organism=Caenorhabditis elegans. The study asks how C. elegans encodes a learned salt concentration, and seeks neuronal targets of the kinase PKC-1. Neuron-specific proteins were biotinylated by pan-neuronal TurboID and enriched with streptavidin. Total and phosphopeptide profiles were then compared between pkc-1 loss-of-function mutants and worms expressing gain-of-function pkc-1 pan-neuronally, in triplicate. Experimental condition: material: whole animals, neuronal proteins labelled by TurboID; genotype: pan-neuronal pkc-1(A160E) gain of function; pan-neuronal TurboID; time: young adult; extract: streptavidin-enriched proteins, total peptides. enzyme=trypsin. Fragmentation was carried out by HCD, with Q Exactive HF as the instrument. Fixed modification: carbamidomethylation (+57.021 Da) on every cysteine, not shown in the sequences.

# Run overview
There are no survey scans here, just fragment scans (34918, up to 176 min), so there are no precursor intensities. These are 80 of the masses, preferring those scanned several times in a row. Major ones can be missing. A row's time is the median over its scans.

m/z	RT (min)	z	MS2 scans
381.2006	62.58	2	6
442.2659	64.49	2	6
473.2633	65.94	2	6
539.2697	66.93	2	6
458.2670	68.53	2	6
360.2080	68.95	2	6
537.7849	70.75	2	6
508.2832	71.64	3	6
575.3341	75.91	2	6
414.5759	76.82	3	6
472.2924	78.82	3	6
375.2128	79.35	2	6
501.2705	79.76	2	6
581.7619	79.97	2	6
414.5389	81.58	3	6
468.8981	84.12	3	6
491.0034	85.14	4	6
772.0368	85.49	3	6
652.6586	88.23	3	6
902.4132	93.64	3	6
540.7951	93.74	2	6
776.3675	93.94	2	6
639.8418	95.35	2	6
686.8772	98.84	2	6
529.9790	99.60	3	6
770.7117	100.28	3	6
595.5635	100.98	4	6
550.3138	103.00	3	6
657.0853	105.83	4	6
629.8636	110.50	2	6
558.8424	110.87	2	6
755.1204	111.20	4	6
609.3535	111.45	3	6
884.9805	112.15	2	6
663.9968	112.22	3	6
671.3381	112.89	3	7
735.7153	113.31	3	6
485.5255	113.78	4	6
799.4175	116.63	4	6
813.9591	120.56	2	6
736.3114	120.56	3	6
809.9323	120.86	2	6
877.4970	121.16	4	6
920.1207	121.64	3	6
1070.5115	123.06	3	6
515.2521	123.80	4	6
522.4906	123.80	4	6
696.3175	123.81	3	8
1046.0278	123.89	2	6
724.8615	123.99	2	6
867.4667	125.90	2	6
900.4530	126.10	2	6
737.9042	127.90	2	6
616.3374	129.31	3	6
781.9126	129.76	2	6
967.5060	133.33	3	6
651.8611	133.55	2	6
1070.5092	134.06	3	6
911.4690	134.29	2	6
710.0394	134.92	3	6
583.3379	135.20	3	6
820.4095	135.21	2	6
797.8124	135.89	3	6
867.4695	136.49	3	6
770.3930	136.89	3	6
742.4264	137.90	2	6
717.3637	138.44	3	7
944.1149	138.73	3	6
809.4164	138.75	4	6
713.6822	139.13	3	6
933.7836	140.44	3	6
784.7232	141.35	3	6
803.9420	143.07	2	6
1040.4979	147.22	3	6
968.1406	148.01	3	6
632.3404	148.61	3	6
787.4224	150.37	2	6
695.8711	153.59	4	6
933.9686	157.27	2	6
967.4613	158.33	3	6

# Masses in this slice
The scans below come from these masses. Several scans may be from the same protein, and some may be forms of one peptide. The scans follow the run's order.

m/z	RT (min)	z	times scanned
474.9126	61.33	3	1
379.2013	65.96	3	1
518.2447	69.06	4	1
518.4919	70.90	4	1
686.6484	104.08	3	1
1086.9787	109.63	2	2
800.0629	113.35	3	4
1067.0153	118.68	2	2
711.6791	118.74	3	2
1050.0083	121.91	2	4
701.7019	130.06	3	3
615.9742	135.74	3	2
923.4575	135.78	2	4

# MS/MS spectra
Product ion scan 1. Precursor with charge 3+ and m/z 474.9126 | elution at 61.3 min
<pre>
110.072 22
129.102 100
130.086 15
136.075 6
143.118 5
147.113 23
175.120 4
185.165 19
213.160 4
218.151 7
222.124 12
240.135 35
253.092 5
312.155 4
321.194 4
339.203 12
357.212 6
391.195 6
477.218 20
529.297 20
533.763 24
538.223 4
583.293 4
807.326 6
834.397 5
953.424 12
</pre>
Best hit: EKVLGDDHPDVAK
Chance of being right: 0.99
Protein: Kinesin light chain (klc-2, P46822)
Annotated peaks: [(110.072, "imm H"), (129.102, "y1-H2O+"), (130.086, "y1-NH3+"), (147.113, "y1+"), (185.165, "int(VL-CO)"), (213.160, "int(VL)"), (218.151, "y2+"), (240.135, "b2-H2O+"), (253.092, "int(DH)"), (312.155, "int(PDV)"), (339.203, "b3-H2O+"), (357.212, "b3+"), (391.195, "y7++"), (477.218, "y9++"), (529.297, "y5+"), (533.763, "y10++"), (583.293, "y11++"), (953.424, "y9+")]

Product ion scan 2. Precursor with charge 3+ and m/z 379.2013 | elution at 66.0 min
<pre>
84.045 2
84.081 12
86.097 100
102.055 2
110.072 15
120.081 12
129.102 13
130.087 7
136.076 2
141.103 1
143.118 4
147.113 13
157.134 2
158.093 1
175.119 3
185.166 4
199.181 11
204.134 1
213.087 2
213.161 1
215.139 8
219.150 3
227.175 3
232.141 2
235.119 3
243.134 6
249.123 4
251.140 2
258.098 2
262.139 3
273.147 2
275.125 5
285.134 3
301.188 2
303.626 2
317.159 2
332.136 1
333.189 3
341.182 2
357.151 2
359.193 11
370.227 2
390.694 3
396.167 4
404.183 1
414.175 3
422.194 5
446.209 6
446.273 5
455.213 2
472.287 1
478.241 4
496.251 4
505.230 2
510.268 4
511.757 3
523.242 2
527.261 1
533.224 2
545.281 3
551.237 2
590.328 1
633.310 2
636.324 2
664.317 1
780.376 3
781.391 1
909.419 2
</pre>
Best hit: ILEFHHPDK
Chance of being right: 0.99
Protein: Glutamate decarboxylase 1 (unc-25, G5EDB7)
Annotated peaks: [(84.045, "imm E-H2O"), (84.081, "imm K-NH3"), (86.097, "imm L/I"), (102.055, "imm E"), (110.072, "imm H"), (120.081, "imm F"), (129.102, "y1-H2O+"), (130.087, "y1-NH3+"), (147.113, "y1+"), (199.181, "a2+"), (213.087, "int(PD)"), (215.139, "int(LE-CO)"), (227.175, "b2+"), (235.119, "int(HP)"), (243.134, "int(LE)"), (262.139, "y2+"), (275.125, "int(HH)"), (285.134, "int(FH)"), (317.159, "y5++"), (341.182, "y3-H2O+"), (359.193, "y3+"), (390.694, "y6++"), (396.167, "int(EFH-H2O)"), (414.175, "int(EFH)"), (422.194, "int(FHH)"), (446.209, "y7-H2O++"), (455.213, "y7++"), (478.241, "y4-H2O+"), (496.251, "y4+"), (511.757, "y8++"), (527.261, "int(LEFH)"), (551.237, "int(EFHH)"), (633.310, "y5+"), (780.376, "y6+"), (909.419, "y7+")]

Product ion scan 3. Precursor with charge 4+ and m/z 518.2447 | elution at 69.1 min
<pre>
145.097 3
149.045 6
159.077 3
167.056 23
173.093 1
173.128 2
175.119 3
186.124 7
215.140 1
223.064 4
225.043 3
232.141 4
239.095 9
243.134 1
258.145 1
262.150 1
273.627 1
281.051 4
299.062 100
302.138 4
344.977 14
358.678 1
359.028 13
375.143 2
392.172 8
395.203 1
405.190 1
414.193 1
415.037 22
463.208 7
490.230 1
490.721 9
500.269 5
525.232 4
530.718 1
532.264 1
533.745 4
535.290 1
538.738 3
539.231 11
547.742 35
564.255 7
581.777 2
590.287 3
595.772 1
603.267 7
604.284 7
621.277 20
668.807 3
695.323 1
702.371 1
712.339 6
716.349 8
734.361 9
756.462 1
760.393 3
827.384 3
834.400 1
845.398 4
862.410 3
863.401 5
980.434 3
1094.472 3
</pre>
Best hit: TGVHHYNGNNIELGTACGR
Chance of being right: 0.99
Protein: Large ribosomal subunit protein eL30 (rpl-30, Q9XWS4)
Annotated peaks: [(145.097, "int(TA-CO)"), (159.077, "b2+"), (173.093, "int(TA)"), (175.119, "y1+"), (215.140, "int(IE-CO)"), (232.141, "y2+"), (243.134, "int(IE)"), (258.145, "b3+"), (273.627, "y5-H2O++"), (302.138, "y6-H2O++"), (358.678, "y7-H2O++"), (375.143, "y3-NH3+"), (392.172, "y3+"), (395.203, "b4+"), (405.190, "b7++"), (463.208, "y4+"), (490.721, "b9++"), (532.264, "b5+"), (538.738, "b10-H2O++"), (539.231, "b10-NH3++"), (547.742, "b10++"), (564.255, "y5+"), (595.772, "b11-NH3++"), (603.267, "y6-H2O+"), (604.284, "b11++"), (621.277, "y6+"), (668.807, "b12++"), (695.323, "b6+"), (716.349, "y7-H2O+"), (734.361, "y7+"), (845.398, "y8-H2O+"), (863.401, "y8+"), (980.434, "b9+"), (1094.472, "b10+")]

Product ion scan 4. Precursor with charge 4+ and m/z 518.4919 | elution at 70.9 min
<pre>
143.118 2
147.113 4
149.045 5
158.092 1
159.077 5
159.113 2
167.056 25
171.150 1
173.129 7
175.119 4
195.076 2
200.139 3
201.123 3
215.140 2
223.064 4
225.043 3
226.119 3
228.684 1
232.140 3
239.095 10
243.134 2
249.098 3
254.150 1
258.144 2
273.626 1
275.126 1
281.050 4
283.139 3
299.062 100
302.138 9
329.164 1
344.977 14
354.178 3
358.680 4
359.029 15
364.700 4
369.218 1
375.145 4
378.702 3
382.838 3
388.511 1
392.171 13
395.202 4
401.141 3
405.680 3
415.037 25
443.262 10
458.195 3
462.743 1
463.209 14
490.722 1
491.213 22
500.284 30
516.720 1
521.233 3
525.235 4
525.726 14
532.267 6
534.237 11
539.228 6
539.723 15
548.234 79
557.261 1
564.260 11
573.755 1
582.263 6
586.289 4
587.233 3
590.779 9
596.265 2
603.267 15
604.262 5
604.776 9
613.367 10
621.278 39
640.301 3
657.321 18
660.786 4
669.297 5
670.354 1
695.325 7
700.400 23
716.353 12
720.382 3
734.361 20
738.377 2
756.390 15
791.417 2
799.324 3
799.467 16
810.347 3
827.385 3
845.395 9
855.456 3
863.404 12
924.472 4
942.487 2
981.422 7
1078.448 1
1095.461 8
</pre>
Against scan 3, the neutral mass is about 0.99 Da heavier. The peaks in common include that scan's y1+, y2+, y3+, y4+, y5+, y6+, y7+ and y8+. Shifted by that mass, divided by the ion's charge: scan 3's b7++ to 405.680, b9+ to 981.422, b9++ to 491.213, b10+ to 1095.461, b10++ to 548.234.
Best hit: TGVHHYN[Deamidated]GNNIELGTACGR
Chance of being right: 0.98
Protein: Large ribosomal subunit protein eL30 (rpl-30, Q9XWS4)
Annotated peaks: [(158.092, "y1-NH3+"), (159.077, "b2+"), (175.119, "y1+"), (215.140, "int(IE-CO)"), (232.140, "y2+"), (243.134, "int(IE)"), (258.144, "b3+"), (273.626, "y5-H2O++"), (275.126, "int(HH)"), (302.138, "y6-H2O++"), (358.680, "y7-H2O++"), (375.145, "y3-NH3+"), (392.171, "y3+"), (395.202, "b4+"), (401.141, "int(N[Deamidated]GNN)"), (405.680, "b7++"), (463.209, "y4+"), (491.213, "b9++"), (532.267, "b5+"), (539.228, "b10-H2O++"), (539.723, "b10-NH3++"), (548.234, "b10++"), (564.260, "y5+"), (596.265, "b11-NH3++"), (603.267, "y6-H2O+"), (604.776, "b11++"), (621.278, "y6+"), (660.786, "b12-NH3++"), (669.297, "b12++"), (695.325, "b6+"), (716.353, "y7-H2O+"), (734.361, "y7+"), (810.347, "b7+"), (845.395, "y8-H2O+"), (863.404, "y8+"), (981.422, "b9+"), (1095.461, "b10+")]

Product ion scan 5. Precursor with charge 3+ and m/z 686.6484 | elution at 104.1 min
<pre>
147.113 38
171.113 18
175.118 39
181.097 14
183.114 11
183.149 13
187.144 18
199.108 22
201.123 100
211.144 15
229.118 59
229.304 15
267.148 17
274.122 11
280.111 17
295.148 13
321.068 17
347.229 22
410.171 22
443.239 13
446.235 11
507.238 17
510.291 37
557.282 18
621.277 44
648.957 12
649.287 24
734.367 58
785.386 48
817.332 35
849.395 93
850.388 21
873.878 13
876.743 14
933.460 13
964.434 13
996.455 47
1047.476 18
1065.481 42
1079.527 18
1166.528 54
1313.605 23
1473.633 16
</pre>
Best hit: IPTLCCFTSEDSHYSIK
Chance of being right: 0.99
Protein: Glutamate decarboxylase 1 (unc-25, G5EDB7)
Annotated peaks: [(147.113, "y1+"), (183.149, "a2+"), (211.144, "b2+"), (347.229, "y3+"), (510.291, "y4+"), (648.957, "y16+++"), (649.287, "y16+++ isotope"), (817.332, "y13++"), (849.395, "y7+"), (873.878, "y14++"), (1047.476, "y9-H2O+"), (1065.481, "y9+"), (1166.528, "y10+"), (1313.605, "y11+"), (1473.633, "y12+")]

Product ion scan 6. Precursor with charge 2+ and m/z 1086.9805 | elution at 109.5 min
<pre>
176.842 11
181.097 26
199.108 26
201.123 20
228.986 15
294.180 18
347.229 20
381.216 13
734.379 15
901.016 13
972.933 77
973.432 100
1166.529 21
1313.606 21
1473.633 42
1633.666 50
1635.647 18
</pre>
Against scan 5, the neutral mass is about 115.02 Da heavier. Shared peaks include that scan's y3+, y10+, y11+ and y12+.
Best hit: DIPTLCCFTSEDSHYSIK
Chance of being right: 0.90
Protein: Glutamate decarboxylase 1 (unc-25, G5EDB7)
Annotated peaks: [(181.097, "int(PT-H2O)"), (199.108, "int(PT)"), (201.123, "a2+"), (347.229, "y3+"), (734.379, "y6+"), (972.933, "y16++"), (973.432, "y16++ isotope"), (1166.529, "y10+"), (1313.606, "y11+"), (1473.633, "y12+"), (1633.666, "y13+")]

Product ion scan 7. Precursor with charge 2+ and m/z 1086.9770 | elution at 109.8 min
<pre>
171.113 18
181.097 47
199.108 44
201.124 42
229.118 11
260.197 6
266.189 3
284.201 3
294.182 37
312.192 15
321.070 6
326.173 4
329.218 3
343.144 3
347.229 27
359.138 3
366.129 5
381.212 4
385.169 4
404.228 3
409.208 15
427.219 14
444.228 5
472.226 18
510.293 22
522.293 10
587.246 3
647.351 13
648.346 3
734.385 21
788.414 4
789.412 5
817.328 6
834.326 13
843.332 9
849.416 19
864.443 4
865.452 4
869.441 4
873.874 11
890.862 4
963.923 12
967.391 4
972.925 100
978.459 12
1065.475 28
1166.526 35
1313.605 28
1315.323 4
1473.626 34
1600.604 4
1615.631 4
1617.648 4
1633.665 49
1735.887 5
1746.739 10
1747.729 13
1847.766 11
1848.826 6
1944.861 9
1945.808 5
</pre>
The same precursor as scan 6 and at about the same time. The peaks in common include that scan's y3+, y6+, y10+, y11+, y12+, y13+ and y16++.
Best hit: DIPTLCCFTSEDSHYSIK
Chance of being right: 0.90
Protein: Glutamate decarboxylase 1 (unc-25, G5EDB7)
Annotated peaks: [(171.113, "int(PT-CO)"), (181.097, "int(PT-H2O)"), (199.108, "int(PT)"), (201.124, "a2+"), (229.118, "b2+"), (260.197, "y2+"), (294.182, "int(IPT-H2O)"), (312.192, "int(IPT)"), (321.070, "int(CC)"), (326.173, "b3+"), (329.218, "y3-H2O+"), (347.229, "y3+"), (409.208, "b4-H2O+"), (427.219, "b4+"), (472.226, "int(PTLC)"), (510.293, "y4+"), (522.293, "b5-H2O+"), (647.351, "y5+"), (734.385, "y6+"), (817.328, "y13++"), (849.416, "y7+"), (873.874, "y14++"), (963.923, "y16-H2O++"), (972.925, "y16++"), (978.459, "y8+"), (1065.475, "y9+"), (1166.526, "y10+"), (1313.605, "y11+"), (1473.626, "y12+"), (1615.631, "y13-H2O+"), (1633.665, "y13+"), (1746.739, "y14+"), (1747.729, "y14+ isotope"), (1847.766, "y15+"), (1944.861, "y16+")]

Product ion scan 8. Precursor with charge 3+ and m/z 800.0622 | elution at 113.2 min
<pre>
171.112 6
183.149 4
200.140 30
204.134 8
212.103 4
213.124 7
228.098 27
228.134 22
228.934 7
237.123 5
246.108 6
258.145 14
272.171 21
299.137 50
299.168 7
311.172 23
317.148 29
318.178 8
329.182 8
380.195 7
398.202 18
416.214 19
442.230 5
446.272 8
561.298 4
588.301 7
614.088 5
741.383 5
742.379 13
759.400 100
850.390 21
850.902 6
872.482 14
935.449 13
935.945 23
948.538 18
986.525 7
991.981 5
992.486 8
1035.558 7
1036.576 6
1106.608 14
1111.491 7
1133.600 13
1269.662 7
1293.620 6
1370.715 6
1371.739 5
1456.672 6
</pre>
Best hit: SASAVLGIGADYCFNIPTDKNGK
Chance of being right: 0.99
Protein: Glutamate decarboxylase 1 (unc-25, G5EDB7)
Annotated peaks: [(171.112, "int(AV)"), (200.140, "int(NI-CO)"), (204.134, "y2+"), (228.098, "b3-H2O+"), (228.134, "int(NI)"), (246.108, "b3+"), (258.145, "int(SAV)"), (299.137, "b4-H2O+"), (317.148, "b4+"), (318.178, "y3+"), (329.182, "int(ASAV)"), (398.202, "b5-H2O+"), (416.214, "b5+"), (442.230, "int(PTDK)"), (446.272, "y4+"), (561.298, "y5+"), (741.383, "y7-H2O+"), (742.379, "y7-NH3+"), (759.400, "y7+"), (850.390, "y15++"), (872.482, "y8+"), (935.449, "y17++"), (935.945, "y17++ isotope"), (986.525, "y9+"), (991.981, "y18++"), (992.486, "y18++ isotope"), (1133.600, "y10+"), (1293.620, "y11+"), (1456.672, "y12+")]

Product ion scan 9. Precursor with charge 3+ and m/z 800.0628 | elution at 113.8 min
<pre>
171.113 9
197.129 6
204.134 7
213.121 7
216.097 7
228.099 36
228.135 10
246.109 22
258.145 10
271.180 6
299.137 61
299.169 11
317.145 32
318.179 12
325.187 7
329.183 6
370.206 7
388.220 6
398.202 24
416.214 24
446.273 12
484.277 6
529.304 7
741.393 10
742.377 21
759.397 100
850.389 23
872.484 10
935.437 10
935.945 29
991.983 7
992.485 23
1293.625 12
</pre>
The same precursor as scan 8. Recurring here: that scan's y3+, y4+, y7+, y8+, y11+, y15++, y17++ and y18++.
Best hit: SASAVLGIGADYCFNIPTDKNGK
Chance of being right: 0.99
Protein: Glutamate decarboxylase 1 (unc-25, G5EDB7)
Annotated peaks: [(171.113, "int(AV)"), (204.134, "y2+"), (228.099, "b3-H2O+"), (228.135, "int(NI)"), (246.109, "b3+"), (258.145, "int(SAV)"), (299.137, "b4-H2O+"), (299.169, "int(GIGA)"), (317.145, "b4+"), (318.179, "y3+"), (325.187, "int(NIP)"), (329.183, "int(ASAV)"), (388.220, "a5+"), (398.202, "b5-H2O+"), (416.214, "b5+"), (446.273, "y4+"), (741.393, "y7-H2O+"), (742.377, "y7-NH3+"), (759.397, "y7+"), (850.389, "y15++"), (872.484, "y8+"), (935.437, "y17++"), (991.983, "y18++"), (1293.625, "y11+")]

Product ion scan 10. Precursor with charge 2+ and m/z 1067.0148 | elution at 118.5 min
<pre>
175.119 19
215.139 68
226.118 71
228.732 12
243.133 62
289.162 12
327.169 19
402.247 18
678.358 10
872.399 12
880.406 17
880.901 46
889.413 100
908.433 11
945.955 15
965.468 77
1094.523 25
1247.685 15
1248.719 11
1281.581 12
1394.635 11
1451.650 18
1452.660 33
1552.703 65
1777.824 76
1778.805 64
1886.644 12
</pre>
Best hit: EILPQTGNWEGTEEFLNR
Chance of being right: 0.99
Protein: Glutamate decarboxylase 1 (unc-25, G5EDB7)
Annotated peaks: [(175.119, "y1+"), (215.139, "a2+"), (226.118, "int(PQ)"), (243.133, "b2+"), (289.162, "y2+"), (327.169, "int(PQT)"), (402.247, "y3+"), (678.358, "y5+"), (880.406, "y15-H2O++"), (880.901, "y15-NH3++"), (889.413, "y15++"), (945.955, "y16++"), (965.468, "y8+"), (1094.523, "y9+"), (1394.635, "y11+"), (1451.650, "y12+"), (1552.703, "y13+"), (1777.824, "y15+")]

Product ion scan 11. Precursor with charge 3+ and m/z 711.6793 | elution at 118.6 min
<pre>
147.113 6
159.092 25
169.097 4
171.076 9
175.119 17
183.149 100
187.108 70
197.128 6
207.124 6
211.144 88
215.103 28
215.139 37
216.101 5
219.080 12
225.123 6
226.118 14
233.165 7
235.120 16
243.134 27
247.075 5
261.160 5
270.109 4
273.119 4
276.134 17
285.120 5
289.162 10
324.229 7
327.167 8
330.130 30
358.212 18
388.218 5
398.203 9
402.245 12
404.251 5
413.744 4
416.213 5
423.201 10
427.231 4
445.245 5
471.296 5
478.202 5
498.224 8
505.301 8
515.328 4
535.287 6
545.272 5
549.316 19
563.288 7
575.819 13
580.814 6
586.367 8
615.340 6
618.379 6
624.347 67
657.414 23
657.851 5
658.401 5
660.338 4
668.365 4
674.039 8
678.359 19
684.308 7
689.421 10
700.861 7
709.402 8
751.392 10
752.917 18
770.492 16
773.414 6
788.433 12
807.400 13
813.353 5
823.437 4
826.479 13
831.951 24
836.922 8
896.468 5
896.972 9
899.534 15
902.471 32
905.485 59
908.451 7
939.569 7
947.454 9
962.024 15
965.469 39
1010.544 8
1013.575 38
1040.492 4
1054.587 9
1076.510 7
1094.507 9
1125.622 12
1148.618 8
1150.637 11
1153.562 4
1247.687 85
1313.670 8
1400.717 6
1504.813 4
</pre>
The same neutral mass as scan 10, at another charge and at about the same time. Recurring here: scan 10's b2+, y1+, y2+, y3+, y5+, y8+ and y9+.
Best hit: EILPQTGNWEGTEEFLNR
Chance of being right: 0.99
Protein: Glutamate decarboxylase 1 (unc-25, G5EDB7)
Annotated peaks: [(159.092, "imm W"), (175.119, "y1+"), (215.139, "a2+"), (225.123, "b2-H2O+"), (243.134, "b2+"), (289.162, "y2+"), (402.245, "y3+"), (549.316, "y4+"), (678.359, "y5+"), (807.400, "y6+"), (908.451, "y7+"), (947.454, "y8-H2O+"), (965.469, "y8+"), (1076.510, "y9-H2O+"), (1094.507, "y9+")]
Probably co-isolated: IPIFSASGLPHNEIAAQIVR, 3+, precursor 711.73. Ions: b2+ 211.144, b3+ 324.229, b4+ 471.296, y4+ 515.328, y5+ 586.367, y7+ 770.492, y8+ 899.534, y9+ 1013.575, y10+ 1150.637, y11+ 1247.687

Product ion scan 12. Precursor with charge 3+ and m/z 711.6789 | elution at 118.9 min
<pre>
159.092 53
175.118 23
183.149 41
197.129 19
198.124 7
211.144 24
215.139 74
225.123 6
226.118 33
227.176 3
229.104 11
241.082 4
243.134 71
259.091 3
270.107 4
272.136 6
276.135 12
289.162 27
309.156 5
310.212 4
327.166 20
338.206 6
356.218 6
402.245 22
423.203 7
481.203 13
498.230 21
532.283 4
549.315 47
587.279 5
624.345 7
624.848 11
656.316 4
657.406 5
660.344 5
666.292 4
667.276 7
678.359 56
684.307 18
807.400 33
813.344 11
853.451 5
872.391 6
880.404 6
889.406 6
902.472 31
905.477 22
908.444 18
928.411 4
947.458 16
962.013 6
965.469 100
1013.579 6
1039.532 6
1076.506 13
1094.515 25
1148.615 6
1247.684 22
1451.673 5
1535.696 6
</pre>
Same neutral mass as scan 10, at another charge and at about the same time. The peaks in common include scan 10's y1+, y2+, y3+, y5+, y8+, y9+, y12+ and y15++.
Best hit: EILPQTGNWEGTEEFLNR
Chance of being right: 0.99
Protein: Glutamate decarboxylase 1 (unc-25, G5EDB7)
Annotated peaks: [(159.092, "imm W"), (175.118, "y1+"), (183.149, "int(LP-CO)"), (198.124, "int(PQ-CO)"), (211.144, "int(LP)"), (215.139, "a2+"), (225.123, "b2-H2O+"), (226.118, "int(PQ)"), (227.176, "int(IL)"), (241.082, "int(EE-H2O)"), (243.134, "b2+"), (259.091, "int(EE)"), (272.136, "y2-NH3+"), (289.162, "y2+"), (309.156, "int(PQT-H2O)"), (327.166, "int(PQT)"), (338.206, "b3-H2O+"), (356.218, "b3+"), (402.245, "y3+"), (498.230, "int(PQTGN)"), (532.283, "y4-NH3+"), (549.315, "y4+"), (660.344, "y5-H2O+"), (678.359, "y5+"), (684.307, "int(PQTGNW)"), (807.400, "y6+"), (853.451, "b8+"), (880.404, "y15-H2O++"), (889.406, "y15++"), (908.444, "y7+"), (947.458, "y8-H2O+"), (965.469, "y8+"), (1039.532, "b9+"), (1076.506, "y9-H2O+"), (1094.515, "y9+"), (1451.673, "y12+"), (1535.696, "y13-NH3+")]

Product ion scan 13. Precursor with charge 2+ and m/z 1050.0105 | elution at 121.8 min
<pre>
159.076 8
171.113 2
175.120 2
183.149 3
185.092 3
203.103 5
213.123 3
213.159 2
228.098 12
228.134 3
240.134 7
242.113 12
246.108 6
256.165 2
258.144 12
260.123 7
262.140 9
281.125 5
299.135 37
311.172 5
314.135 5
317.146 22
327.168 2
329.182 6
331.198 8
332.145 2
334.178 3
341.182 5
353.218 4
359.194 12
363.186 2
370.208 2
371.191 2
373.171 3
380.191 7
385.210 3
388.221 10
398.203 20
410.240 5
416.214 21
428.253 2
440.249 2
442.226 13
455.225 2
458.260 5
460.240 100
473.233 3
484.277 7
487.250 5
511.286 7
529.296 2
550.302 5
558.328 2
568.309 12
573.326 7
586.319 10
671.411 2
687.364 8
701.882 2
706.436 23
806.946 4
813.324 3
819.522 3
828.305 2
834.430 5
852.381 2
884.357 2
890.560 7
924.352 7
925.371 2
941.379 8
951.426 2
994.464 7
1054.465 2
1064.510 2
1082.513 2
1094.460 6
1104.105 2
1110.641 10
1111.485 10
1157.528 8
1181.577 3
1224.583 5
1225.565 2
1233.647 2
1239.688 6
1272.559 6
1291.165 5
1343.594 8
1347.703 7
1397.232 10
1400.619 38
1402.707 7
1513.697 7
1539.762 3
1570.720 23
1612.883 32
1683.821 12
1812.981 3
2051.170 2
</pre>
Relative to scan 8, the neutral mass is about 299.16 Da lighter. The peaks in common include that scan's b3+, b4+ and b5+. Shifted by that mass: that scan's y5+ to 262.140 (y2+ here), y7+ to 460.240 (y4+ here), y8+ to 573.326 (y5+ here), y9+ to 687.364 (y6+ here), y10+ to 834.430 (y7+ here).
Best hit: SASAVLGIGADYCFNIPTDK
Chance of being right: 0.99
Protein: Glutamate decarboxylase 1 (unc-25, G5EDB7)
Annotated peaks: [(159.076, "b2+"), (171.113, "int(AV)"), (213.159, "int(VL)"), (228.098, "b3-H2O+"), (228.134, "int(NI)"), (240.134, "int(SAV-H2O)"), (246.108, "b3+"), (258.144, "int(SAV)"), (262.140, "y2+"), (299.135, "b4-H2O+"), (314.135, "int(PTD)"), (317.146, "b4+"), (329.182, "int(ASAV)"), (363.186, "y3+"), (388.221, "a5+"), (398.203, "b5-H2O+"), (416.214, "b5+"), (442.226, "y4-H2O+"), (460.240, "y4+"), (511.286, "b6-H2O+"), (529.296, "b6+"), (558.328, "a7+"), (568.309, "b7-H2O+"), (573.326, "y5+"), (586.319, "b7+"), (687.364, "y6+"), (834.430, "y7+"), (994.464, "y8+"), (1157.528, "y9+"), (1272.559, "y10+"), (1343.594, "y11+"), (1400.619, "y12+"), (1513.697, "y13+"), (1570.720, "y14+")]

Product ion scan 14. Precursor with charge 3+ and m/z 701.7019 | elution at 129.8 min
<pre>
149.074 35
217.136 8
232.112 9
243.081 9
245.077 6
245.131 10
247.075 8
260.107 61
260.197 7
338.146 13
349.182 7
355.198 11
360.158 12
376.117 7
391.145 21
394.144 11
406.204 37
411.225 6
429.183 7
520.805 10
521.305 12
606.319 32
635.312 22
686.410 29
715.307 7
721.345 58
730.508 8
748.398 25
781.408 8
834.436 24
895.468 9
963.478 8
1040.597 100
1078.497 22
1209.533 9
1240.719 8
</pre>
Best hit: MQMLMDLSIPEKPESLLK
Chance of being right: 0.90
Protein: Glutamate decarboxylase 1 (unc-25, G5EDB7)
Annotated peaks: [(232.112, "a2+"), (243.081, "b2-NH3+"), (260.107, "b2+"), (260.197, "y2+"), (355.198, "int(PEK)"), (360.158, "int(LMD)"), (391.145, "b3+"), (520.805, "y9++"), (521.305, "y9++ isotope"), (686.410, "y6+"), (1040.597, "y9+"), (1240.719, "y11+")]
Probably co-isolated: EHAPSIIFMDEIDSIGSSR, 3+, precursor 702.01. Ions: b3+ 338.146, y3+ 349.182, y4+ 406.204, y6+ 606.319, b6+ 635.312, y7+ 721.345, b7+ 748.398, y8+ 834.436, b8+ 895.468, y9+ 963.478, y10+ 1078.497

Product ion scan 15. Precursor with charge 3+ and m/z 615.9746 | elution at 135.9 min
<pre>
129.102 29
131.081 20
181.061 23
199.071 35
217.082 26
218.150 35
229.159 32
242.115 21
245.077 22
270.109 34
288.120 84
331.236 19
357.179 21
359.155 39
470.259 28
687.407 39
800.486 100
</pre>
Best hit: [Acetyl]-SSAAADESDAVLENLIAK
Chance of being right: 0.90
Protein: Glutamate decarboxylase 1 (unc-25, G5EDB7)
Annotated peaks: [(129.102, "y1-H2O+"), (199.071, "b2-H2O+"), (217.082, "b2+"), (218.150, "y2+"), (245.077, "int(DE)"), (270.109, "b3-H2O+"), (288.120, "b3+"), (331.236, "y3+"), (357.179, "int(LEN)"), (359.155, "b4+"), (470.259, "int(LENL)"), (687.407, "y6+"), (800.486, "y7+")]

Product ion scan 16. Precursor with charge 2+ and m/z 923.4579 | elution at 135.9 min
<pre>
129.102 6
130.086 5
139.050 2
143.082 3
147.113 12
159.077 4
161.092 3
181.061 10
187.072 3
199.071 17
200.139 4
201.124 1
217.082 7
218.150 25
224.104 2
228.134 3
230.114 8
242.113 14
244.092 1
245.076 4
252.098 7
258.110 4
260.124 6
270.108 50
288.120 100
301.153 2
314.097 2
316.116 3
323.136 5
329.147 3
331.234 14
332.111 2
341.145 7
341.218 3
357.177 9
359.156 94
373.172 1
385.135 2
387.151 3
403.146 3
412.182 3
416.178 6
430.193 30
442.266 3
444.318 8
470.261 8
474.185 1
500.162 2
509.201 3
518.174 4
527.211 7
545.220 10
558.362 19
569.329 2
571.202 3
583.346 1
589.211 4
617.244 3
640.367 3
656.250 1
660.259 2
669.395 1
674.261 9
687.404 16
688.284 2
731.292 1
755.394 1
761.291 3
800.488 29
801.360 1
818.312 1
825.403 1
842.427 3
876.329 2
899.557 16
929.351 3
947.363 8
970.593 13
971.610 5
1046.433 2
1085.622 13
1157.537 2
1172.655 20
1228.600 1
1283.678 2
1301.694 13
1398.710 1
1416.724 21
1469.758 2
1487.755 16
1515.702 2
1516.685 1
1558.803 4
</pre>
The same neutral mass as scan 15, in a different charge state and at about the same time. The peaks in common include that scan's b2+, b3+, b4+, y2+, y3+, y6+ and y7+.
Best hit: [Acetyl]-SSAAADESDAVLENLIAK
Chance of being right: 0.99
Protein: Glutamate decarboxylase 1 (unc-25, G5EDB7)
Annotated peaks: [(129.102, "y1-H2O+"), (130.086, "y1-NH3+"), (143.082, "int(AA)"), (147.113, "y1+"), (159.077, "int(SA)"), (187.072, "int(AD)"), (199.071, "b2-H2O+"), (200.139, "y2-H2O+"), (201.124, "y2-NH3+"), (217.082, "b2+"), (218.150, "y2+"), (228.134, "int(NL)"), (230.114, "int(SAA)"), (244.092, "int(EN)"), (245.076, "int(DE)"), (258.110, "int(AAD)"), (260.124, "a3+"), (270.108, "b3-H2O+"), (288.120, "b3+"), (301.153, "int(SAAA)"), (314.097, "int(DES-H2O)"), (316.116, "int(ADE)"), (329.147, "int(AAAD)"), (331.234, "y3+"), (332.111, "int(DES)"), (341.145, "b4-H2O+"), (341.218, "int(NLI)"), (357.177, "int(LEN)"), (359.156, "b4+"), (373.172, "int(SDAV)"), (387.151, "int(AADE)"), (403.146, "int(ADES)"), (412.182, "b5-H2O+"), (430.193, "b5+"), (444.318, "y4+"), (470.261, "int(LENL)"), (527.211, "b6-H2O+"), (545.220, "b6+"), (558.362, "y5+"), (656.250, "b7-H2O+"), (669.395, "y6-H2O+"), (674.261, "b7+"), (687.404, "y6+"), (761.291, "b8+"), (800.488, "y7+"), (876.329, "b9+"), (899.557, "y8+"), (929.351, "b10-H2O+"), (947.363, "b10+"), (970.593, "y9+"), (1046.433, "b11+"), (1085.622, "y10+"), (1172.655, "y11+"), (1283.678, "y12-H2O+"), (1301.694, "y12+"), (1398.710, "y13-H2O+"), (1416.724, "y13+"), (1469.758, "y14-H2O+"), (1487.755, "y14+"), (1558.803, "y15+")]

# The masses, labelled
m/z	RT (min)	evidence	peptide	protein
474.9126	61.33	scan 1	EKVLGDDHPDVAK	klc-2
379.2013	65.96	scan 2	ILEFHHPDK	unc-25
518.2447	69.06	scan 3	TGVHHYNGNNIELGTACGR	rpl-30
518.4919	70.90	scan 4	TGVHHYN[Deamidated]GNNIELGTACGR	rpl-30
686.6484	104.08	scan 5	IPTLCCFTSEDSHYSIK	unc-25
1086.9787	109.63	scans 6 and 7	DIPTLCCFTSEDSHYSIK	unc-25
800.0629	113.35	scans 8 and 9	SASAVLGIGADYCFNIPTDKNGK	unc-25
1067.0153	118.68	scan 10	EILPQTGNWEGTEEFLNR	unc-25
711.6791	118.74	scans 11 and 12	EILPQTGNWEGTEEFLNR	unc-25
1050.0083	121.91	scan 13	SASAVLGIGADYCFNIPTDK	unc-25
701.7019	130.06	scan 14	MQMLMDLSIPEKPESLLK	unc-25
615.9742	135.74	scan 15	[Acetyl]-SSAAADESDAVLENLIAK	unc-25
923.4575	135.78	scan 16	[Acetyl]-SSAAADESDAVLENLIAK	unc-25

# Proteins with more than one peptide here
- Scans 2, 5, 6, 7, 8, 9, 10, 11, 12, 13, 14, 15 and 16: 8 peptides of Glutamate decarboxylase 1 (unc-25, G5EDB7). These scans cover residues 2-37, 56-82 and 193-233 of its 508 residues.